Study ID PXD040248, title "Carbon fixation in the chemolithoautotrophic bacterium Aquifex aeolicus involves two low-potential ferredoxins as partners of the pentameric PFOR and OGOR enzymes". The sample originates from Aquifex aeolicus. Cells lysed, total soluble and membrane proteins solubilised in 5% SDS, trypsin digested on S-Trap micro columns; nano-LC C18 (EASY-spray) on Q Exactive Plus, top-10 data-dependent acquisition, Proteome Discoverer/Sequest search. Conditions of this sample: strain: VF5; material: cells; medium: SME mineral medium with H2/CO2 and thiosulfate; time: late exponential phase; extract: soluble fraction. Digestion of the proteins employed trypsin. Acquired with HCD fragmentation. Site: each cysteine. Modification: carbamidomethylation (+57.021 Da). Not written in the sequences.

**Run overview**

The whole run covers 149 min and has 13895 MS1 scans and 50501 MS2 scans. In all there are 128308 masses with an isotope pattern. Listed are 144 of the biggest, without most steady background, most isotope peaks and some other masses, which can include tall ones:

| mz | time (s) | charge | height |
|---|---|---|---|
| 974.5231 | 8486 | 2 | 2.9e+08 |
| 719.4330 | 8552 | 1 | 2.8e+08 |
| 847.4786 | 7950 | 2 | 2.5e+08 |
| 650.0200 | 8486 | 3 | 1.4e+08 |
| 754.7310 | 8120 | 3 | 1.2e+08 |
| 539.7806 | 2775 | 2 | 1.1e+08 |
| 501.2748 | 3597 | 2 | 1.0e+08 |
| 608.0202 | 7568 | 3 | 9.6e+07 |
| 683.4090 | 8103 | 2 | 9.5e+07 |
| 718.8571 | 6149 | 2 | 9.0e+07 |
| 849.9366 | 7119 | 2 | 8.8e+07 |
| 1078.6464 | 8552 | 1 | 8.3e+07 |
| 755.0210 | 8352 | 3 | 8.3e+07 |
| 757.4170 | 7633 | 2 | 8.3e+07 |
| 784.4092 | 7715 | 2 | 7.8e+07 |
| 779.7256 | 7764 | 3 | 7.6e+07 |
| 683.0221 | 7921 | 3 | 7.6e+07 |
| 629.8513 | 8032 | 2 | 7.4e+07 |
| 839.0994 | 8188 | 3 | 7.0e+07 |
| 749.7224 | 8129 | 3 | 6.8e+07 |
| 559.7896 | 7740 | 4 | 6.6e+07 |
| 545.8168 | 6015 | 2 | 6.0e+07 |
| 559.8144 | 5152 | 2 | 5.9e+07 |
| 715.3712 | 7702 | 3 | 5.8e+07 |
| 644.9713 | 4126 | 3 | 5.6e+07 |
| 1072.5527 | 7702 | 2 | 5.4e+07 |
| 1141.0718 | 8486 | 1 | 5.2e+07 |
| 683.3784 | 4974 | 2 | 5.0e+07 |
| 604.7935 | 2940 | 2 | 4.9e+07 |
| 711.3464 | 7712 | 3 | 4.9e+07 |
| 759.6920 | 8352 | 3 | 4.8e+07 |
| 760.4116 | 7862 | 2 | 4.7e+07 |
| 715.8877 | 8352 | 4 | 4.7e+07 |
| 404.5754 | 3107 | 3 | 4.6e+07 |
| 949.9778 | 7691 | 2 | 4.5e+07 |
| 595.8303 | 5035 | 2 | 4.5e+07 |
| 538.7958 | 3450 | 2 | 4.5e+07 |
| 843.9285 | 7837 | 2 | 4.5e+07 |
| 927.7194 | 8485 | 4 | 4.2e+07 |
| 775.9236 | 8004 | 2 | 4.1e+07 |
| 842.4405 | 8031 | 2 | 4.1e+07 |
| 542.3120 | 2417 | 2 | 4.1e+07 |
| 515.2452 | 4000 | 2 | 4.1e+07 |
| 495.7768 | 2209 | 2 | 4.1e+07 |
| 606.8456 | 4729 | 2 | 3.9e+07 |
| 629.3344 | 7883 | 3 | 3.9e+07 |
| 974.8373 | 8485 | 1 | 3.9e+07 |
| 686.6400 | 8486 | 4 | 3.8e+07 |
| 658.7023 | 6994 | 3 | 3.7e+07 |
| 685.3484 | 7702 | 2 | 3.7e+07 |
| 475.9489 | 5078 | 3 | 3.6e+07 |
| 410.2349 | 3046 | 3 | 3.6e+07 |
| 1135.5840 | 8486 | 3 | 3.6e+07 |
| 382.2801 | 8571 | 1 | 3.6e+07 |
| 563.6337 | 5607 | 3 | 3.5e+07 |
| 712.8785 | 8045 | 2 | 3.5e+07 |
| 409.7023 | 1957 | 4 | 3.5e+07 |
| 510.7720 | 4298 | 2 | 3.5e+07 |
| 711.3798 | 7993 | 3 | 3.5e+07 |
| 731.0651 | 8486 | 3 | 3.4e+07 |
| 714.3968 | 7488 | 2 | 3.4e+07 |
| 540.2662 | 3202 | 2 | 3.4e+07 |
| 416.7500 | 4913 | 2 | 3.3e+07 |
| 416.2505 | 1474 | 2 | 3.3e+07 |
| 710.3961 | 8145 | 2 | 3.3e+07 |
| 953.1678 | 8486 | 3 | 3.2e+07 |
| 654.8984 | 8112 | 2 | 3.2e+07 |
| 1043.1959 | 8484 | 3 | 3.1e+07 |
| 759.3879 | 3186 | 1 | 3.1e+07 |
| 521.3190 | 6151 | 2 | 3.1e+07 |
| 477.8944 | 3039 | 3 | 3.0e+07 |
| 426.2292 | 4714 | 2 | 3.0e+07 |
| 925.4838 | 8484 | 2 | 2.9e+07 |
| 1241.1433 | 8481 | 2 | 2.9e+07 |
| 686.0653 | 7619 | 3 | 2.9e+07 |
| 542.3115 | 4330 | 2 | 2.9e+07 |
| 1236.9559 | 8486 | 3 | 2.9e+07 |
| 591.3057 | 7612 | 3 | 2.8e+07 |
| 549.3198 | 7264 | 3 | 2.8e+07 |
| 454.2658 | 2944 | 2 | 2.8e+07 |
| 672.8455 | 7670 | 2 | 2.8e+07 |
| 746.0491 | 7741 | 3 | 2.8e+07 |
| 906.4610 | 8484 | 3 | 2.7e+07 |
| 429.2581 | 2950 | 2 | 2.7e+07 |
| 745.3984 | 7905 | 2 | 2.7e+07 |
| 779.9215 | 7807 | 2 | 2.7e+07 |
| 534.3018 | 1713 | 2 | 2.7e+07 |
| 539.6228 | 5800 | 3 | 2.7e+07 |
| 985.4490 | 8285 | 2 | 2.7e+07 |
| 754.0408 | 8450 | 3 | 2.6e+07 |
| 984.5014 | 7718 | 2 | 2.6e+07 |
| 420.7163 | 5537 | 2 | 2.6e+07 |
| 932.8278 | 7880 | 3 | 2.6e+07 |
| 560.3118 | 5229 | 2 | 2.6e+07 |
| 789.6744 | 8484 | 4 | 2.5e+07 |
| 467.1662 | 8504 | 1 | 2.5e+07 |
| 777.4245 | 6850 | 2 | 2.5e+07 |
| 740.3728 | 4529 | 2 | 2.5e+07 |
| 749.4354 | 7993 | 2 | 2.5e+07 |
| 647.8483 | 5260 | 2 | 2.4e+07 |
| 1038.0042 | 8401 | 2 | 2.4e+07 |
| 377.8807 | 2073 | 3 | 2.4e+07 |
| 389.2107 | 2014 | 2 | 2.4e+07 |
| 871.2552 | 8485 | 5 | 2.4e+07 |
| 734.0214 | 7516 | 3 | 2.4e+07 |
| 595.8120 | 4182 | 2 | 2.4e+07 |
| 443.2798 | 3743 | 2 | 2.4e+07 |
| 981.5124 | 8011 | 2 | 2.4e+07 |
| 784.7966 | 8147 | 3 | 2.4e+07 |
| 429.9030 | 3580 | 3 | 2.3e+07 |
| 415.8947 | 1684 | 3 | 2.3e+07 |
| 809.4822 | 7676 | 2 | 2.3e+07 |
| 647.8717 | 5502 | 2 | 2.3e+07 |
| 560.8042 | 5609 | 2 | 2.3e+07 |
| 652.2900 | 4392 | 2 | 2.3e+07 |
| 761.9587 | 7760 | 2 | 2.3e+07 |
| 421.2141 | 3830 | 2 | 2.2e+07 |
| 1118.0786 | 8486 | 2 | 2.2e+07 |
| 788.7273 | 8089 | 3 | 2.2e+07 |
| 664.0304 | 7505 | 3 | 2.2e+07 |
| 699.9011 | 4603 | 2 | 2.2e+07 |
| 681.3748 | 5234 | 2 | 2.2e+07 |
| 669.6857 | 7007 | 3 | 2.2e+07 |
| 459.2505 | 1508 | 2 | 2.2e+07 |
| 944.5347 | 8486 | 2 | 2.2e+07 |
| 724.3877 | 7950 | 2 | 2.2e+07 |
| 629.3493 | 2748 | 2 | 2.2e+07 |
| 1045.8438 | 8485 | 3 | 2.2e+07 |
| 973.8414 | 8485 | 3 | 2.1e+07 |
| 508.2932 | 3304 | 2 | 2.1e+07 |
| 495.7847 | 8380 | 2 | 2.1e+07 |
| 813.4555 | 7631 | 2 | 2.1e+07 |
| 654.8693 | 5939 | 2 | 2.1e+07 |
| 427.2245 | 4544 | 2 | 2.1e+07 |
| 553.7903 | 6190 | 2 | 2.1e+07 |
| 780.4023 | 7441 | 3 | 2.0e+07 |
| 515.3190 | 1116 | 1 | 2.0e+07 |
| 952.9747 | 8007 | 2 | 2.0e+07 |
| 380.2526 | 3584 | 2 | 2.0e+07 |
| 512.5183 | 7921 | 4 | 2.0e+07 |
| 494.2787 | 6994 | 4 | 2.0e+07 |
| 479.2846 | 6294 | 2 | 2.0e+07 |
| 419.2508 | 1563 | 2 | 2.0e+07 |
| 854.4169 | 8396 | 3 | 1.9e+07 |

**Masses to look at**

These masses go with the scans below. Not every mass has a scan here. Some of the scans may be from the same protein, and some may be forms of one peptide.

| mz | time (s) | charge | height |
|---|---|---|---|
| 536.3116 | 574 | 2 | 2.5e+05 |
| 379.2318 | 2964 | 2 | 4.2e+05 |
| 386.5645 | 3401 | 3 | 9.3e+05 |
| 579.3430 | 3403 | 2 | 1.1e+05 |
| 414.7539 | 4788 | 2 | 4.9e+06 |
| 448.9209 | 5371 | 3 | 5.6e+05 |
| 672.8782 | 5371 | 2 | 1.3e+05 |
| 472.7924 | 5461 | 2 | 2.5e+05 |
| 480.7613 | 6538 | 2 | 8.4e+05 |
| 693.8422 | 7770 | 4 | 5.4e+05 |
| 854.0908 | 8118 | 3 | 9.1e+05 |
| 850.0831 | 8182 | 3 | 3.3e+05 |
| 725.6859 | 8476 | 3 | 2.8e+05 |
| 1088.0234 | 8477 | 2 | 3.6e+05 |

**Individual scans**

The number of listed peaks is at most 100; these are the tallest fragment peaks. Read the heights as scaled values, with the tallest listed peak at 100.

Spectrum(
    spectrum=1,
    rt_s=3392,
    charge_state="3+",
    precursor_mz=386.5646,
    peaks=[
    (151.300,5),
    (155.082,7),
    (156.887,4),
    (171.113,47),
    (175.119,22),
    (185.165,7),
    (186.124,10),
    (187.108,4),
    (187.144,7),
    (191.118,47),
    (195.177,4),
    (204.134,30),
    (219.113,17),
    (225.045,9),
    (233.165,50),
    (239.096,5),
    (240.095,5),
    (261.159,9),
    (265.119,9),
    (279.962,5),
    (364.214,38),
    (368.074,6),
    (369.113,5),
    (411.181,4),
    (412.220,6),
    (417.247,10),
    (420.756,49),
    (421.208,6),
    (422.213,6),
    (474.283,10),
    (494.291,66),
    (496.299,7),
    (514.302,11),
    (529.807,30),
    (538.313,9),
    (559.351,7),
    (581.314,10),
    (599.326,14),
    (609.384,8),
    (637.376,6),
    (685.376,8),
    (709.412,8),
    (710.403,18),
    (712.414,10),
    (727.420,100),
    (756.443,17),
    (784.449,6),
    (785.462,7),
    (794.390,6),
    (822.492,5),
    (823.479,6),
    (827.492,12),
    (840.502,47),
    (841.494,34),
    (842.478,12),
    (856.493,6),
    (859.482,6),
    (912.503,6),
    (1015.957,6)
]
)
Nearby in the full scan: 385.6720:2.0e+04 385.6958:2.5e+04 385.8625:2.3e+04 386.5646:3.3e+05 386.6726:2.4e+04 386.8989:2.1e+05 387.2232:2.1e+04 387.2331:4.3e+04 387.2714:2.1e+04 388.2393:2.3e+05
Likeliest peptide: VAFIGRPNVGK
Est. probability: 99%
Annotated peaks: 171.113 (b2), 186.124 (y2-H2O), 187.108 (y2-NH3), 191.118 (internal-AF-CO), 204.134 (y2), 219.113 (internal-AF), 233.165 (internal-FI-CO), 261.159 (internal-FI), 364.214 (y7++), 417.247 (y4), 420.756 (y8++), 474.283 (internal-FIGR), 494.291 (y9++), 514.302 (y5), 529.807 (y10++), 710.403 (y7-NH3), 727.420 (y7), 823.479 (y8-NH3), 840.502 (y8)

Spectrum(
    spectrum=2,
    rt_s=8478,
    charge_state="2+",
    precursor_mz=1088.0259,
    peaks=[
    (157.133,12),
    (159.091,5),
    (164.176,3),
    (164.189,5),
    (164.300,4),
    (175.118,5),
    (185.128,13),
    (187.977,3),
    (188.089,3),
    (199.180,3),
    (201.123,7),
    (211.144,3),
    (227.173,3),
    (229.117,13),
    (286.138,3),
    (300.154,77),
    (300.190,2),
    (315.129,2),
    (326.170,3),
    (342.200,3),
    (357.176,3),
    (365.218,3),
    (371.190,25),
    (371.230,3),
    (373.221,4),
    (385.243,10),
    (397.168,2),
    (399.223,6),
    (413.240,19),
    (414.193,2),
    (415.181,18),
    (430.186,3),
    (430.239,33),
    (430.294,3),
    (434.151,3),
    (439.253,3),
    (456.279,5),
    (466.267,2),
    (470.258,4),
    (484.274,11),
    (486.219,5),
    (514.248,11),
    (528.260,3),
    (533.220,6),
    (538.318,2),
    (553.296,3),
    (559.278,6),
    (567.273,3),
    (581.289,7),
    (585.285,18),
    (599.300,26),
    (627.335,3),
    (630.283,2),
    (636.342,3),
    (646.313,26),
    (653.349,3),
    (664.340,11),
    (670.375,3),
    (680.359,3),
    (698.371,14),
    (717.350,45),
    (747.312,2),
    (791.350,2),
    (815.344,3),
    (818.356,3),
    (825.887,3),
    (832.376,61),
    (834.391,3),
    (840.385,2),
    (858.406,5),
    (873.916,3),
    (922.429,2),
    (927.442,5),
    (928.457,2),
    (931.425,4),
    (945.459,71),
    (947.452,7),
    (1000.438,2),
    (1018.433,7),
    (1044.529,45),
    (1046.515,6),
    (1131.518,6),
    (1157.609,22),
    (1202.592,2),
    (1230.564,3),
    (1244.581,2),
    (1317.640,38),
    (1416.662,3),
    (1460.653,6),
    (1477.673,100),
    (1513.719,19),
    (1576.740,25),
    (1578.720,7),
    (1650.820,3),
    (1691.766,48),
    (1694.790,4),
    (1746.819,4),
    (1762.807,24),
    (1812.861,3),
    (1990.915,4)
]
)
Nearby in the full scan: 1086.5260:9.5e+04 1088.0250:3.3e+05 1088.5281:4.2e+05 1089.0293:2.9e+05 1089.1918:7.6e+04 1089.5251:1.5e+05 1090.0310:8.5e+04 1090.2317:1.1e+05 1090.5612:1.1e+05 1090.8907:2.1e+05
Likeliest peptide: AIDLADVCCLVIDASEGPTR
Est. probability: 99%
Annotated peaks: 157.133 (a2), 175.118 (y1), 185.128 (b2), 201.123 (internal-ID-CO), 229.117 (internal-ID), 286.138 (internal-ADV), 300.154 (b3), 342.200 (internal-IDL), 373.221 (y3), 385.243 (a4), 399.223 (internal-LADV), 413.240 (b4), 415.181 (internal-DLAD), 430.239 (y4), 434.151 (internal-CCL), 456.279 (a5), 466.267 (b5-H2O), 484.274 (b5), 533.220 (internal-VCCL), 559.278 (y5), 581.289 (b6-H2O), 599.300 (b6), 646.313 (y6), 670.375 (a7), 680.359 (b7-H2O), 698.371 (b7), 717.350 (y7), 815.344 (y8-NH3), 832.376 (y8), 840.385 (b8-H2O), 858.406 (b8), 927.442 (y9-H2O), 945.459 (y9), 1018.433 (b9), 1044.529 (y10), 1131.518 (b10), 1157.609 (y11), 1317.640 (y12), 1460.653 (y13-NH3), 1477.673 (y13), 1576.740 (y14), 1691.766 (y15), 1762.807 (y16), 1990.915 (y18)

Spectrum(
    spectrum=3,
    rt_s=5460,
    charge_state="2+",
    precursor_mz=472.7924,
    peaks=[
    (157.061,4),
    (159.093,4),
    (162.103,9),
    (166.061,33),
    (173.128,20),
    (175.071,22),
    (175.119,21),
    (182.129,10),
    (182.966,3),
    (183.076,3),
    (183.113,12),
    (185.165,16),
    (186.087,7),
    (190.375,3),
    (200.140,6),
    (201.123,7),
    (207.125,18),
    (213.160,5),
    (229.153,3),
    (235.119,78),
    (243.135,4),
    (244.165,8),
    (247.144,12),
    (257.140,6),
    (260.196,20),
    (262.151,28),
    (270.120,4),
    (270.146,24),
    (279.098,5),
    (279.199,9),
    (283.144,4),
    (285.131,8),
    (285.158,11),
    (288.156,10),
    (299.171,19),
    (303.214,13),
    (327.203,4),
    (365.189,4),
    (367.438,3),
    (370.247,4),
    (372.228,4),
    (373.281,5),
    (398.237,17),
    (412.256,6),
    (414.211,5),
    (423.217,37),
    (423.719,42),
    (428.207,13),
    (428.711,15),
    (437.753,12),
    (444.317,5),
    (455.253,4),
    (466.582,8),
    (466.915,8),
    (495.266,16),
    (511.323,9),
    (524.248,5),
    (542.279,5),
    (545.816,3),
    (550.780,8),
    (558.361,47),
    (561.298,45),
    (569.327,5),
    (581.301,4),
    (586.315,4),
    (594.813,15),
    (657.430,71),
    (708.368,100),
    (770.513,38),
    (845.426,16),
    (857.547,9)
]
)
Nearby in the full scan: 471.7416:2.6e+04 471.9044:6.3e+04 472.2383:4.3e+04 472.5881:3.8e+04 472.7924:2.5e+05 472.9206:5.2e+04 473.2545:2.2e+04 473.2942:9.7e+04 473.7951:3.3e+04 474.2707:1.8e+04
Likeliest peptide: SSLVNAILK
Est. probability: 99%
Annotated peaks: 157.061 (b2-H2O), 175.071 (b2), 260.196 (y2), 270.146 (b3-H2O), 285.158 (internal-VNA), 288.156 (b3), 299.171 (internal-NAI), 327.203 (internal-LVN), 373.281 (y3), 398.237 (internal-LVNA), 412.256 (internal-NAIL), 444.317 (y4), 558.361 (y5), 657.430 (y6), 770.513 (y7), 857.547 (y8)

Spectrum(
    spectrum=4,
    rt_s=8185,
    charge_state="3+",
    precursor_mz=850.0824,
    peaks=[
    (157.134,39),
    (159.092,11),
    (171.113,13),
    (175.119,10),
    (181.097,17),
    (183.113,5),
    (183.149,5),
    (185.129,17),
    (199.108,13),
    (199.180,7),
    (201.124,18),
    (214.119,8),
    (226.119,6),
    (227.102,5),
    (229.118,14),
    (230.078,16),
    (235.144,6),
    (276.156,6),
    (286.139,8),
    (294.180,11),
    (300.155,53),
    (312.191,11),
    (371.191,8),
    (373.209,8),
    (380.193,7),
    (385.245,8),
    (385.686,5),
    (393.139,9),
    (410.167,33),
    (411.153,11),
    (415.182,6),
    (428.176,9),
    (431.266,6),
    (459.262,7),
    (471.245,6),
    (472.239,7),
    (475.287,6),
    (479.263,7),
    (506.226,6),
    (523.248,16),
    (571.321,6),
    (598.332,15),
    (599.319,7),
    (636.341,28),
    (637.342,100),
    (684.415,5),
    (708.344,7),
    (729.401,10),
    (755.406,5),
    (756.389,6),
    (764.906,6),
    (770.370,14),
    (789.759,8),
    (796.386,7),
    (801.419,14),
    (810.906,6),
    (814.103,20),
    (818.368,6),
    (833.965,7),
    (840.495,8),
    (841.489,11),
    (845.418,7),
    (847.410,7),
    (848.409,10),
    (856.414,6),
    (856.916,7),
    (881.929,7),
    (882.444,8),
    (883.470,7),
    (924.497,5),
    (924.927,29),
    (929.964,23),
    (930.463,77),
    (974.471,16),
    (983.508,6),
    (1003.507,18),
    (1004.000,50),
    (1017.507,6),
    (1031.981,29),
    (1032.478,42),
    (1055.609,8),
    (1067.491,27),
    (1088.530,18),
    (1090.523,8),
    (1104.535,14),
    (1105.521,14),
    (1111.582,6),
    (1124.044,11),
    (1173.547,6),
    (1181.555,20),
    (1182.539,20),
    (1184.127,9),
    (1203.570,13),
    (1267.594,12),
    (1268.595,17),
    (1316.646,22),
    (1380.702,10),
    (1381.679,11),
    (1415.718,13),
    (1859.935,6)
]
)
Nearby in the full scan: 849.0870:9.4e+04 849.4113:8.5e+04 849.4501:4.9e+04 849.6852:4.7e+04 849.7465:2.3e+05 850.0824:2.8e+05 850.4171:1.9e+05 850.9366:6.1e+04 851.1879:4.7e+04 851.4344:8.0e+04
Likeliest peptide: AIDLADVCCLVIDASEGPTRQDK isolated at M+2
Est. probability: 99%
Annotated peaks: 157.134 (a2), 185.129 (b2), 286.139 (internal-ADV), 300.155 (b3), 415.182 (internal-DLAD), 756.389 (y14-NH3++), 764.906 (y14++), 801.419 (y7), 924.927 (y16++), 930.463 (y8), 974.471 (y17++), 1017.507 (y9), 1031.981 (y18++), 1032.478 (y18++ M+1), 1067.491 (y19++), 1088.530 (y10), 1124.044 (y20++), 1181.555 (y21++), 1203.570 (y11), 1316.646 (y12), 1415.718 (y13)

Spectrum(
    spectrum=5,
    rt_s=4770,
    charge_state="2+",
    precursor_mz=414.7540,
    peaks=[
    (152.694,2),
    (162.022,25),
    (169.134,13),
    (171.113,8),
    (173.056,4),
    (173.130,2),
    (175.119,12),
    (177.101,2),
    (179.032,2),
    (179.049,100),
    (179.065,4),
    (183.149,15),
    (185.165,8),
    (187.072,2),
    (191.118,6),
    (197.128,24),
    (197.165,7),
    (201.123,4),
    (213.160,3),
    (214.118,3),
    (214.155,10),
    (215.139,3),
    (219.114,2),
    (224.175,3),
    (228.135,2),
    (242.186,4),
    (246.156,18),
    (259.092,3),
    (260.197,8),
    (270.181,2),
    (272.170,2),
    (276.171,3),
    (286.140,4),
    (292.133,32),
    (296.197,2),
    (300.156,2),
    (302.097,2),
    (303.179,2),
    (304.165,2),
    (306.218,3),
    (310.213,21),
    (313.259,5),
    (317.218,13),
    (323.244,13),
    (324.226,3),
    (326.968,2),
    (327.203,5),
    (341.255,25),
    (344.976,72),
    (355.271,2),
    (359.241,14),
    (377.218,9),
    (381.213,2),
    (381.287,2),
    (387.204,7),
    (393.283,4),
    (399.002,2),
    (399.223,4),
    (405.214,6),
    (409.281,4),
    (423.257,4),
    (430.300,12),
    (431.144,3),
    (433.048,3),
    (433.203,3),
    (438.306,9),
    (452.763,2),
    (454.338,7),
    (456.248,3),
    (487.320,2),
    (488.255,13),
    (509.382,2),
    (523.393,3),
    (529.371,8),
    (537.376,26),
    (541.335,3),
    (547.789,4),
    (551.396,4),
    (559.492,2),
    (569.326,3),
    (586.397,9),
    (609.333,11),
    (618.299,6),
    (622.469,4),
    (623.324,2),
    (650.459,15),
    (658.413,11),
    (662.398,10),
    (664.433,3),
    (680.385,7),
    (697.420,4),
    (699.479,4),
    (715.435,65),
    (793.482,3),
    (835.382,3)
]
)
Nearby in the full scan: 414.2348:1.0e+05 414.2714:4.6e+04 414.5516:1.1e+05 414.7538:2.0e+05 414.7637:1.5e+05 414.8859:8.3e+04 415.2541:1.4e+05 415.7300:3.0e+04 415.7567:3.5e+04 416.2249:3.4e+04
Likeliest peptide: no confident match
A peptide near this m/z would explain some peaks: LGEVLGLK, charge 2, m/z 414.76; its peaks: 171.113 (b2), 260.197 (y2), 300.156 (b3), 317.218 (y3), 399.223 (b4), 430.300 (y4), 529.371 (y5), 569.326 (b6), 658.413 (y6), 715.435 (y7)

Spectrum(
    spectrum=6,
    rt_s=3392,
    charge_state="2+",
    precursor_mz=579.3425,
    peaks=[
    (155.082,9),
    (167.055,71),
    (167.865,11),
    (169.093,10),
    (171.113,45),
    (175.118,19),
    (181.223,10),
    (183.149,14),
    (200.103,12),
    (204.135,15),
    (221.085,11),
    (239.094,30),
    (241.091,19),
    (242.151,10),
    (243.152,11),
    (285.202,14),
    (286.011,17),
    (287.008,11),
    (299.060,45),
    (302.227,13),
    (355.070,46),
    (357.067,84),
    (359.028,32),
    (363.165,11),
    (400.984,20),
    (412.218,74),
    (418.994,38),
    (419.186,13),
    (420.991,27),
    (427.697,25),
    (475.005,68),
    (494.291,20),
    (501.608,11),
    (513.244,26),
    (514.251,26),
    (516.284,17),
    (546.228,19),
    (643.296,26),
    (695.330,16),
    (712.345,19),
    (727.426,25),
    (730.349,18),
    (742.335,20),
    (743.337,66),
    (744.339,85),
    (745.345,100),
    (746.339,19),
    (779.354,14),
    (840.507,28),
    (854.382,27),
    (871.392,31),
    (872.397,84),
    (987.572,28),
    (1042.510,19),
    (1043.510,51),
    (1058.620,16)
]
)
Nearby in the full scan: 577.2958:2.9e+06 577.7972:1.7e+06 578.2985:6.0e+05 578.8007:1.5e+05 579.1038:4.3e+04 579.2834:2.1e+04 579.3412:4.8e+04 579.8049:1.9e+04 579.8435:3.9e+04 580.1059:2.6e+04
Same neutral mass as scan 1, in a different charge state and at about the same time. Shared peaks include that scan's b2, y2, y7, y8 and y9++.
Likeliest peptide: VAFIGRPNVGK
Est. probability: 90%
Annotated peaks: 171.113 (b2), 204.135 (y2), 494.291 (y9++), 727.426 (y7), 840.507 (y8), 987.572 (y9), 1058.620 (y10)

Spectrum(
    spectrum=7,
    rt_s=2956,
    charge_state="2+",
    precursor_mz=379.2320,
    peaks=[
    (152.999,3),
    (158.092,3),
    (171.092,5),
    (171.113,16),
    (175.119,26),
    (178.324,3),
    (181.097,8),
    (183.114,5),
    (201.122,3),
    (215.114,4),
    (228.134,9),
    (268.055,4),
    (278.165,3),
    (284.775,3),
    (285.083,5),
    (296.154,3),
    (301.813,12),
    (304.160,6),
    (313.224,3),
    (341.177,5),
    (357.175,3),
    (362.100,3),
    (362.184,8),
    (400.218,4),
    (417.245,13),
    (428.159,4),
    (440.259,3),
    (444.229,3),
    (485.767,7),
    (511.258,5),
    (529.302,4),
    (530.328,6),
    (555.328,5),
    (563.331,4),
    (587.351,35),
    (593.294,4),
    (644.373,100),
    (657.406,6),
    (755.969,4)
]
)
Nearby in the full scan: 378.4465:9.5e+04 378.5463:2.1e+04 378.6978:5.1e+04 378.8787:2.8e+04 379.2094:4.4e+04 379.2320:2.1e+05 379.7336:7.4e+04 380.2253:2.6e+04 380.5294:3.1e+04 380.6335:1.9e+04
Likeliest peptide: LGGLIER
Est. probability: 99%
Annotated peaks: 158.092 (y1-NH3), 171.113 (b2), 175.119 (y1), 228.134 (b3), 304.160 (y2), 400.218 (y3-NH3), 417.245 (y3), 530.328 (y4), 587.351 (y5), 644.373 (y6)

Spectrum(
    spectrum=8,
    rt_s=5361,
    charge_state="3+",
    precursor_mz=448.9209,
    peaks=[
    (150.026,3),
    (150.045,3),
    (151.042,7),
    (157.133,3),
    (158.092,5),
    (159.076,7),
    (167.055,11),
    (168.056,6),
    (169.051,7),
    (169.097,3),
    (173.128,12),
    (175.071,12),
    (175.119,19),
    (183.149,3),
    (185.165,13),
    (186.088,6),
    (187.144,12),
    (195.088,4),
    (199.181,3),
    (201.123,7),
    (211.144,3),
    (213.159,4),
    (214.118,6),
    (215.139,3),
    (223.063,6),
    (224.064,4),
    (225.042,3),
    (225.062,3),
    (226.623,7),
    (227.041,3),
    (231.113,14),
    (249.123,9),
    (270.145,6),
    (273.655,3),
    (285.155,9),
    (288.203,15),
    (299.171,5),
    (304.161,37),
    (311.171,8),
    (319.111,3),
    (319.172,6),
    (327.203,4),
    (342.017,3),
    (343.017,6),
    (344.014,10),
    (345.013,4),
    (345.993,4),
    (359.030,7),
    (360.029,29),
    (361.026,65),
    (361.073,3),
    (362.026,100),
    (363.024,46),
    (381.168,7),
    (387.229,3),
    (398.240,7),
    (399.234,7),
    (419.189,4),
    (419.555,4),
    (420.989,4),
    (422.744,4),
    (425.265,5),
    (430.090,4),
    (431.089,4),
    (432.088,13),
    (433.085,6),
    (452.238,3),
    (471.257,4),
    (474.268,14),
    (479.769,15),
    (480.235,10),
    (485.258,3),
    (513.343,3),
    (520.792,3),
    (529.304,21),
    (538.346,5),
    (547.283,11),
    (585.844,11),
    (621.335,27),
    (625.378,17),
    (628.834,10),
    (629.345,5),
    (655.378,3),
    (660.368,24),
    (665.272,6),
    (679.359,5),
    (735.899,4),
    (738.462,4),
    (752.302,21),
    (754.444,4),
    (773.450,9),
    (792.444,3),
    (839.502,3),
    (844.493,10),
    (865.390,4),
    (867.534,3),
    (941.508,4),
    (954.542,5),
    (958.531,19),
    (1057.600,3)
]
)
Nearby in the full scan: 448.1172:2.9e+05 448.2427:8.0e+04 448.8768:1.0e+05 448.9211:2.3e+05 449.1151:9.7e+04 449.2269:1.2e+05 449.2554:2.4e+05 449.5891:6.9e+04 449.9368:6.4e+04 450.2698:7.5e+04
Against scan 3, this peptide measures about 400.17 Da heavier. Recurring here: scan 3's b2. Shifted by that mass: that scan's y2 to 660.368 (y5 here), y3 to 773.450 (y6 here), y4 to 844.493 (y7 here), y5 to 958.531 (y8 here), y6 to 1057.600 (y9 here).
Likeliest peptide: SSLVNAILKDER
Est. probability: 99%
Annotated peaks: 158.092 (y1-NH3), 175.071 (b2), 175.119 (y1), 270.145 (b3-H2O), 285.155 (internal-VNA), 299.171 (internal-NAI), 304.161 (y2), 327.203 (internal-LVN), 398.240 (internal-LVNA), 419.189 (y3), 422.744 (y7++), 471.257 (y8-NH3++), 479.769 (y8++), 520.792 (y9-NH3++), 529.304 (y9++), 547.283 (y4), 585.844 (y10++), 660.368 (y5), 773.450 (y6), 844.493 (y7), 941.508 (y8-NH3), 958.531 (y8), 1057.600 (y9)

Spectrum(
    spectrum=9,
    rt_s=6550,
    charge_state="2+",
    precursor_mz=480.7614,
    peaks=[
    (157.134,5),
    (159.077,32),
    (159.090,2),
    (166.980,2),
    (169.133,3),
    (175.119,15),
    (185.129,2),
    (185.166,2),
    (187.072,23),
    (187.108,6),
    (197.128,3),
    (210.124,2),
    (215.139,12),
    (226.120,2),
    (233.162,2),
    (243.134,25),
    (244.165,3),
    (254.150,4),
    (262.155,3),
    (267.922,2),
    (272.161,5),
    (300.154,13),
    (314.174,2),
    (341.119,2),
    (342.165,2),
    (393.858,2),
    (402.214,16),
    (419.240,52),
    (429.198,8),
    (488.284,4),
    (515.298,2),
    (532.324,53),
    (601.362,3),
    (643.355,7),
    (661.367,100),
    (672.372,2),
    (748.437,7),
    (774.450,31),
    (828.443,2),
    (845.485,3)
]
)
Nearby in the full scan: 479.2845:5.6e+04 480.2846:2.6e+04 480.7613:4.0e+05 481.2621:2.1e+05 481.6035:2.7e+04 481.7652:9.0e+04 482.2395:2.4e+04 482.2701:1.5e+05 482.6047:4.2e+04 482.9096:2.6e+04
Likeliest peptide: DAIEIPFR
Est. probability: 99%
Annotated peaks: 157.134 (internal-AI-CO), 159.077 (a2), 175.119 (y1), 185.129 (internal-AI), 187.072 (b2), 215.139 (internal-IE-CO), 243.134 (internal-IE), 272.161 (a3), 300.154 (b3), 402.214 (y3-NH3), 419.240 (y3), 429.198 (b4), 515.298 (y4-NH3), 532.324 (y4), 643.355 (y5-H2O), 661.367 (y5), 774.450 (y6), 845.485 (y7)

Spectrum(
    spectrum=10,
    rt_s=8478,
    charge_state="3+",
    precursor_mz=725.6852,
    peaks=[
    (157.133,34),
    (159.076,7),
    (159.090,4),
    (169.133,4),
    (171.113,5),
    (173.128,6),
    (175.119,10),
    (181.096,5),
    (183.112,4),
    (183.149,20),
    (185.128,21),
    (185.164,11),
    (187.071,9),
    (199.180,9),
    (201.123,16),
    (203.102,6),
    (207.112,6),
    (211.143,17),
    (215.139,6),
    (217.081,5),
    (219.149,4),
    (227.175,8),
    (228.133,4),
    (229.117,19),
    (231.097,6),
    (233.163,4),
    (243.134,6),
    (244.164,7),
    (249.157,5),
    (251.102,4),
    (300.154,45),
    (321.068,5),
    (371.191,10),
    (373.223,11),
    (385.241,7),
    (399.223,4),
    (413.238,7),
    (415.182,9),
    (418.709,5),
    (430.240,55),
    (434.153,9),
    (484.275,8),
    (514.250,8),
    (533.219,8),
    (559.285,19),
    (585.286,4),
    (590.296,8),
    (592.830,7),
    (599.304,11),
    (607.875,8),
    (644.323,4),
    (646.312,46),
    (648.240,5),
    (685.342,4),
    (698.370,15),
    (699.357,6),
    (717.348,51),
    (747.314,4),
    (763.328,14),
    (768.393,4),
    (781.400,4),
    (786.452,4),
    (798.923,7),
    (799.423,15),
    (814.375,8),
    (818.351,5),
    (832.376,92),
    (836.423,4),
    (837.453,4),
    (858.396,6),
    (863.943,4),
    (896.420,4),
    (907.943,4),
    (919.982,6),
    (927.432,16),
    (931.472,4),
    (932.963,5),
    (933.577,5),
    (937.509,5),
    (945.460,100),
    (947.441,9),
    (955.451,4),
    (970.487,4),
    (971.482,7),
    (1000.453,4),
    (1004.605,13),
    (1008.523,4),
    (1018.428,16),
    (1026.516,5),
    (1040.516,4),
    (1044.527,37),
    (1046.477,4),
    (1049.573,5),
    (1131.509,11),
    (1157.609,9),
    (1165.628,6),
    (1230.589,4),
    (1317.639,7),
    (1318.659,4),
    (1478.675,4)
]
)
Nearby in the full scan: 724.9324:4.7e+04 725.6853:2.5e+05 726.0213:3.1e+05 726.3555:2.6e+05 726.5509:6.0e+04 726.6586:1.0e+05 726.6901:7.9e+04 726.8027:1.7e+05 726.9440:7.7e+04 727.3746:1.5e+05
Same neutral mass as scan 2, in a different charge state and at about the same time. Shared peaks include scan 2's y5, y6, y7, y8, y9, y10, y11 and y12.
Likeliest peptide: AIDLADVCCLVIDASEGPTR
Est. probability: 99%
Annotated peaks: 157.133 (a2), 159.076 (internal-AS), 175.119 (y1), 185.128 (b2), 187.071 (internal-AD), 201.123 (internal-ID-CO), 207.112 (y4-NH3++), 217.081 (internal-SE), 229.117 (internal-ID), 300.154 (b3), 321.068 (internal-CC), 373.223 (y3), 385.241 (a4), 399.223 (internal-LADV), 413.238 (b4), 415.182 (internal-DLAD), 430.240 (y4), 434.153 (internal-CCL), 484.275 (b5), 514.250 (y10-NH3++), 533.219 (internal-VCCL), 559.285 (y5), 599.304 (b6), 646.312 (y6), 698.370 (b7), 717.348 (y7), 832.376 (y8), 858.396 (b8), 945.460 (y9), 1018.428 (b9), 1026.516 (y10-H2O), 1044.527 (y10), 1131.509 (b10), 1157.609 (y11), 1230.589 (b11), 1317.639 (y12)

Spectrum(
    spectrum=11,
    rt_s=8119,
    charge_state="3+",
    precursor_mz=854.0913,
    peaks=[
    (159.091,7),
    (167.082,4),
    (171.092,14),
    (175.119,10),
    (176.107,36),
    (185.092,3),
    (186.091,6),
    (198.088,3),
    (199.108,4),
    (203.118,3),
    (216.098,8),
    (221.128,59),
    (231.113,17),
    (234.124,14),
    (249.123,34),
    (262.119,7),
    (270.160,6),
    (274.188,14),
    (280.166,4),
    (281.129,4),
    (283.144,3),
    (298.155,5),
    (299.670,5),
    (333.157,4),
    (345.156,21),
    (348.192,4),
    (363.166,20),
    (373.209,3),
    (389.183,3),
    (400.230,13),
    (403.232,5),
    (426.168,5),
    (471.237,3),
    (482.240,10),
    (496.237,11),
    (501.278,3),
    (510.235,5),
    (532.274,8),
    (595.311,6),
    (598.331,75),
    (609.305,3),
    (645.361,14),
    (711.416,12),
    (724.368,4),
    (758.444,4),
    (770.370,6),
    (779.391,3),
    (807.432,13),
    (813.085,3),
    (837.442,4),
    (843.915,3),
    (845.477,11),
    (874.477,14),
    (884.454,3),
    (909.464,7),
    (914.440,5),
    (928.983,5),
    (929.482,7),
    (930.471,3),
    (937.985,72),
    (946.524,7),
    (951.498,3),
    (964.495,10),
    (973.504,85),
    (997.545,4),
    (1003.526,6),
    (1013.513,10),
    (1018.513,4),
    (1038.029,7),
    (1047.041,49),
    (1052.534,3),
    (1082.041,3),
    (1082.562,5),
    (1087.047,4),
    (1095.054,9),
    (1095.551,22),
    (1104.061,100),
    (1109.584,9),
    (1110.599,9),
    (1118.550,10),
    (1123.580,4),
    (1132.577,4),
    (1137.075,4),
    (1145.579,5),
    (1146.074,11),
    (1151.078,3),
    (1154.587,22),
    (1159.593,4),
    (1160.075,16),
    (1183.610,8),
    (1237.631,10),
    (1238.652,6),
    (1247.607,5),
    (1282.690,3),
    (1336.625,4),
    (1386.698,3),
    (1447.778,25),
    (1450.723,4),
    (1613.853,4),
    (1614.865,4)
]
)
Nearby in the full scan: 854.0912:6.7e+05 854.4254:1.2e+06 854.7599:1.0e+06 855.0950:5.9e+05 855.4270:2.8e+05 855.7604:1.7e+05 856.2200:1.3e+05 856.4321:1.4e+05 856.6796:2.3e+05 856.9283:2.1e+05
Likeliest peptide: no reliable match

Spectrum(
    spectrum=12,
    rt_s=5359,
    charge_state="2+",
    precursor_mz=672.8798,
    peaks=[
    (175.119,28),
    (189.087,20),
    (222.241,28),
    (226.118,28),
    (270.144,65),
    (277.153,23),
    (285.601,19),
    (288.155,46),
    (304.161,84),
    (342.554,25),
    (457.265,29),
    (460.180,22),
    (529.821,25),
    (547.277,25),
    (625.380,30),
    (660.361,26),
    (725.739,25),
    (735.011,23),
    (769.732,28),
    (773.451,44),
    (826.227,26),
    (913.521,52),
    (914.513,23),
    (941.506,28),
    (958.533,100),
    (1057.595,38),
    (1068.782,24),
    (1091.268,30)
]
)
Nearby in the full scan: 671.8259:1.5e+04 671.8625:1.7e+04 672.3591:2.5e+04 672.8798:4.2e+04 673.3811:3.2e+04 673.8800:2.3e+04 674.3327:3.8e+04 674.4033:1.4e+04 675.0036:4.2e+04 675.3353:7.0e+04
Same neutral mass as scan 8, at another charge and at about the same time. Shared peaks include that scan's y1, y2, y4, y5, y6, y8 and y9.
Likeliest peptide: SSLVNAILKDER
Est. probability: 99%
Annotated peaks: 175.119 (y1), 270.144 (b3-H2O), 288.155 (b3), 304.161 (y2), 547.277 (y4), 660.361 (y5), 773.451 (y6), 941.506 (y8-NH3), 958.533 (y8), 1057.595 (y9)

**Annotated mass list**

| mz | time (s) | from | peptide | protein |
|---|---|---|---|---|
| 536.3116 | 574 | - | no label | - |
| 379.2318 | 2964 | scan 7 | LGGLIER | der |
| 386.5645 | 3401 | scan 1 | VAFIGRPNVGK | der |
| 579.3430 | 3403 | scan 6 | VAFIGRPNVGK | der |
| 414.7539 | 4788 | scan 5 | no label | - |
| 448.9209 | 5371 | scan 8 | SSLVNAILKDER | der |
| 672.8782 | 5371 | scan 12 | SSLVNAILKDER | der |
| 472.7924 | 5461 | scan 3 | SSLVNAILK | der |
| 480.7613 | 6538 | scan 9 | DAIEIPFR | der |
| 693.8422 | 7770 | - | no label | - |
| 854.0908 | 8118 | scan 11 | no label | - |
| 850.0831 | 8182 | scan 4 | AIDLADVCCLVIDASEGPTRQDK isolated at M+2 | der |
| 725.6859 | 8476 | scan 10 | AIDLADVCCLVIDASEGPTR | der |
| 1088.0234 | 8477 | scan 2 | AIDLADVCCLVIDASEGPTR | der |

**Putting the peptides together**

- Scans 1, 2, 3, 4, 6, 7, 8, 9, 10 and 12: 7 peptides of GTPase Der (der, O67749). These scans cover residues 177-199, 211-218, 253-275 and 277-283 of its 433 residues.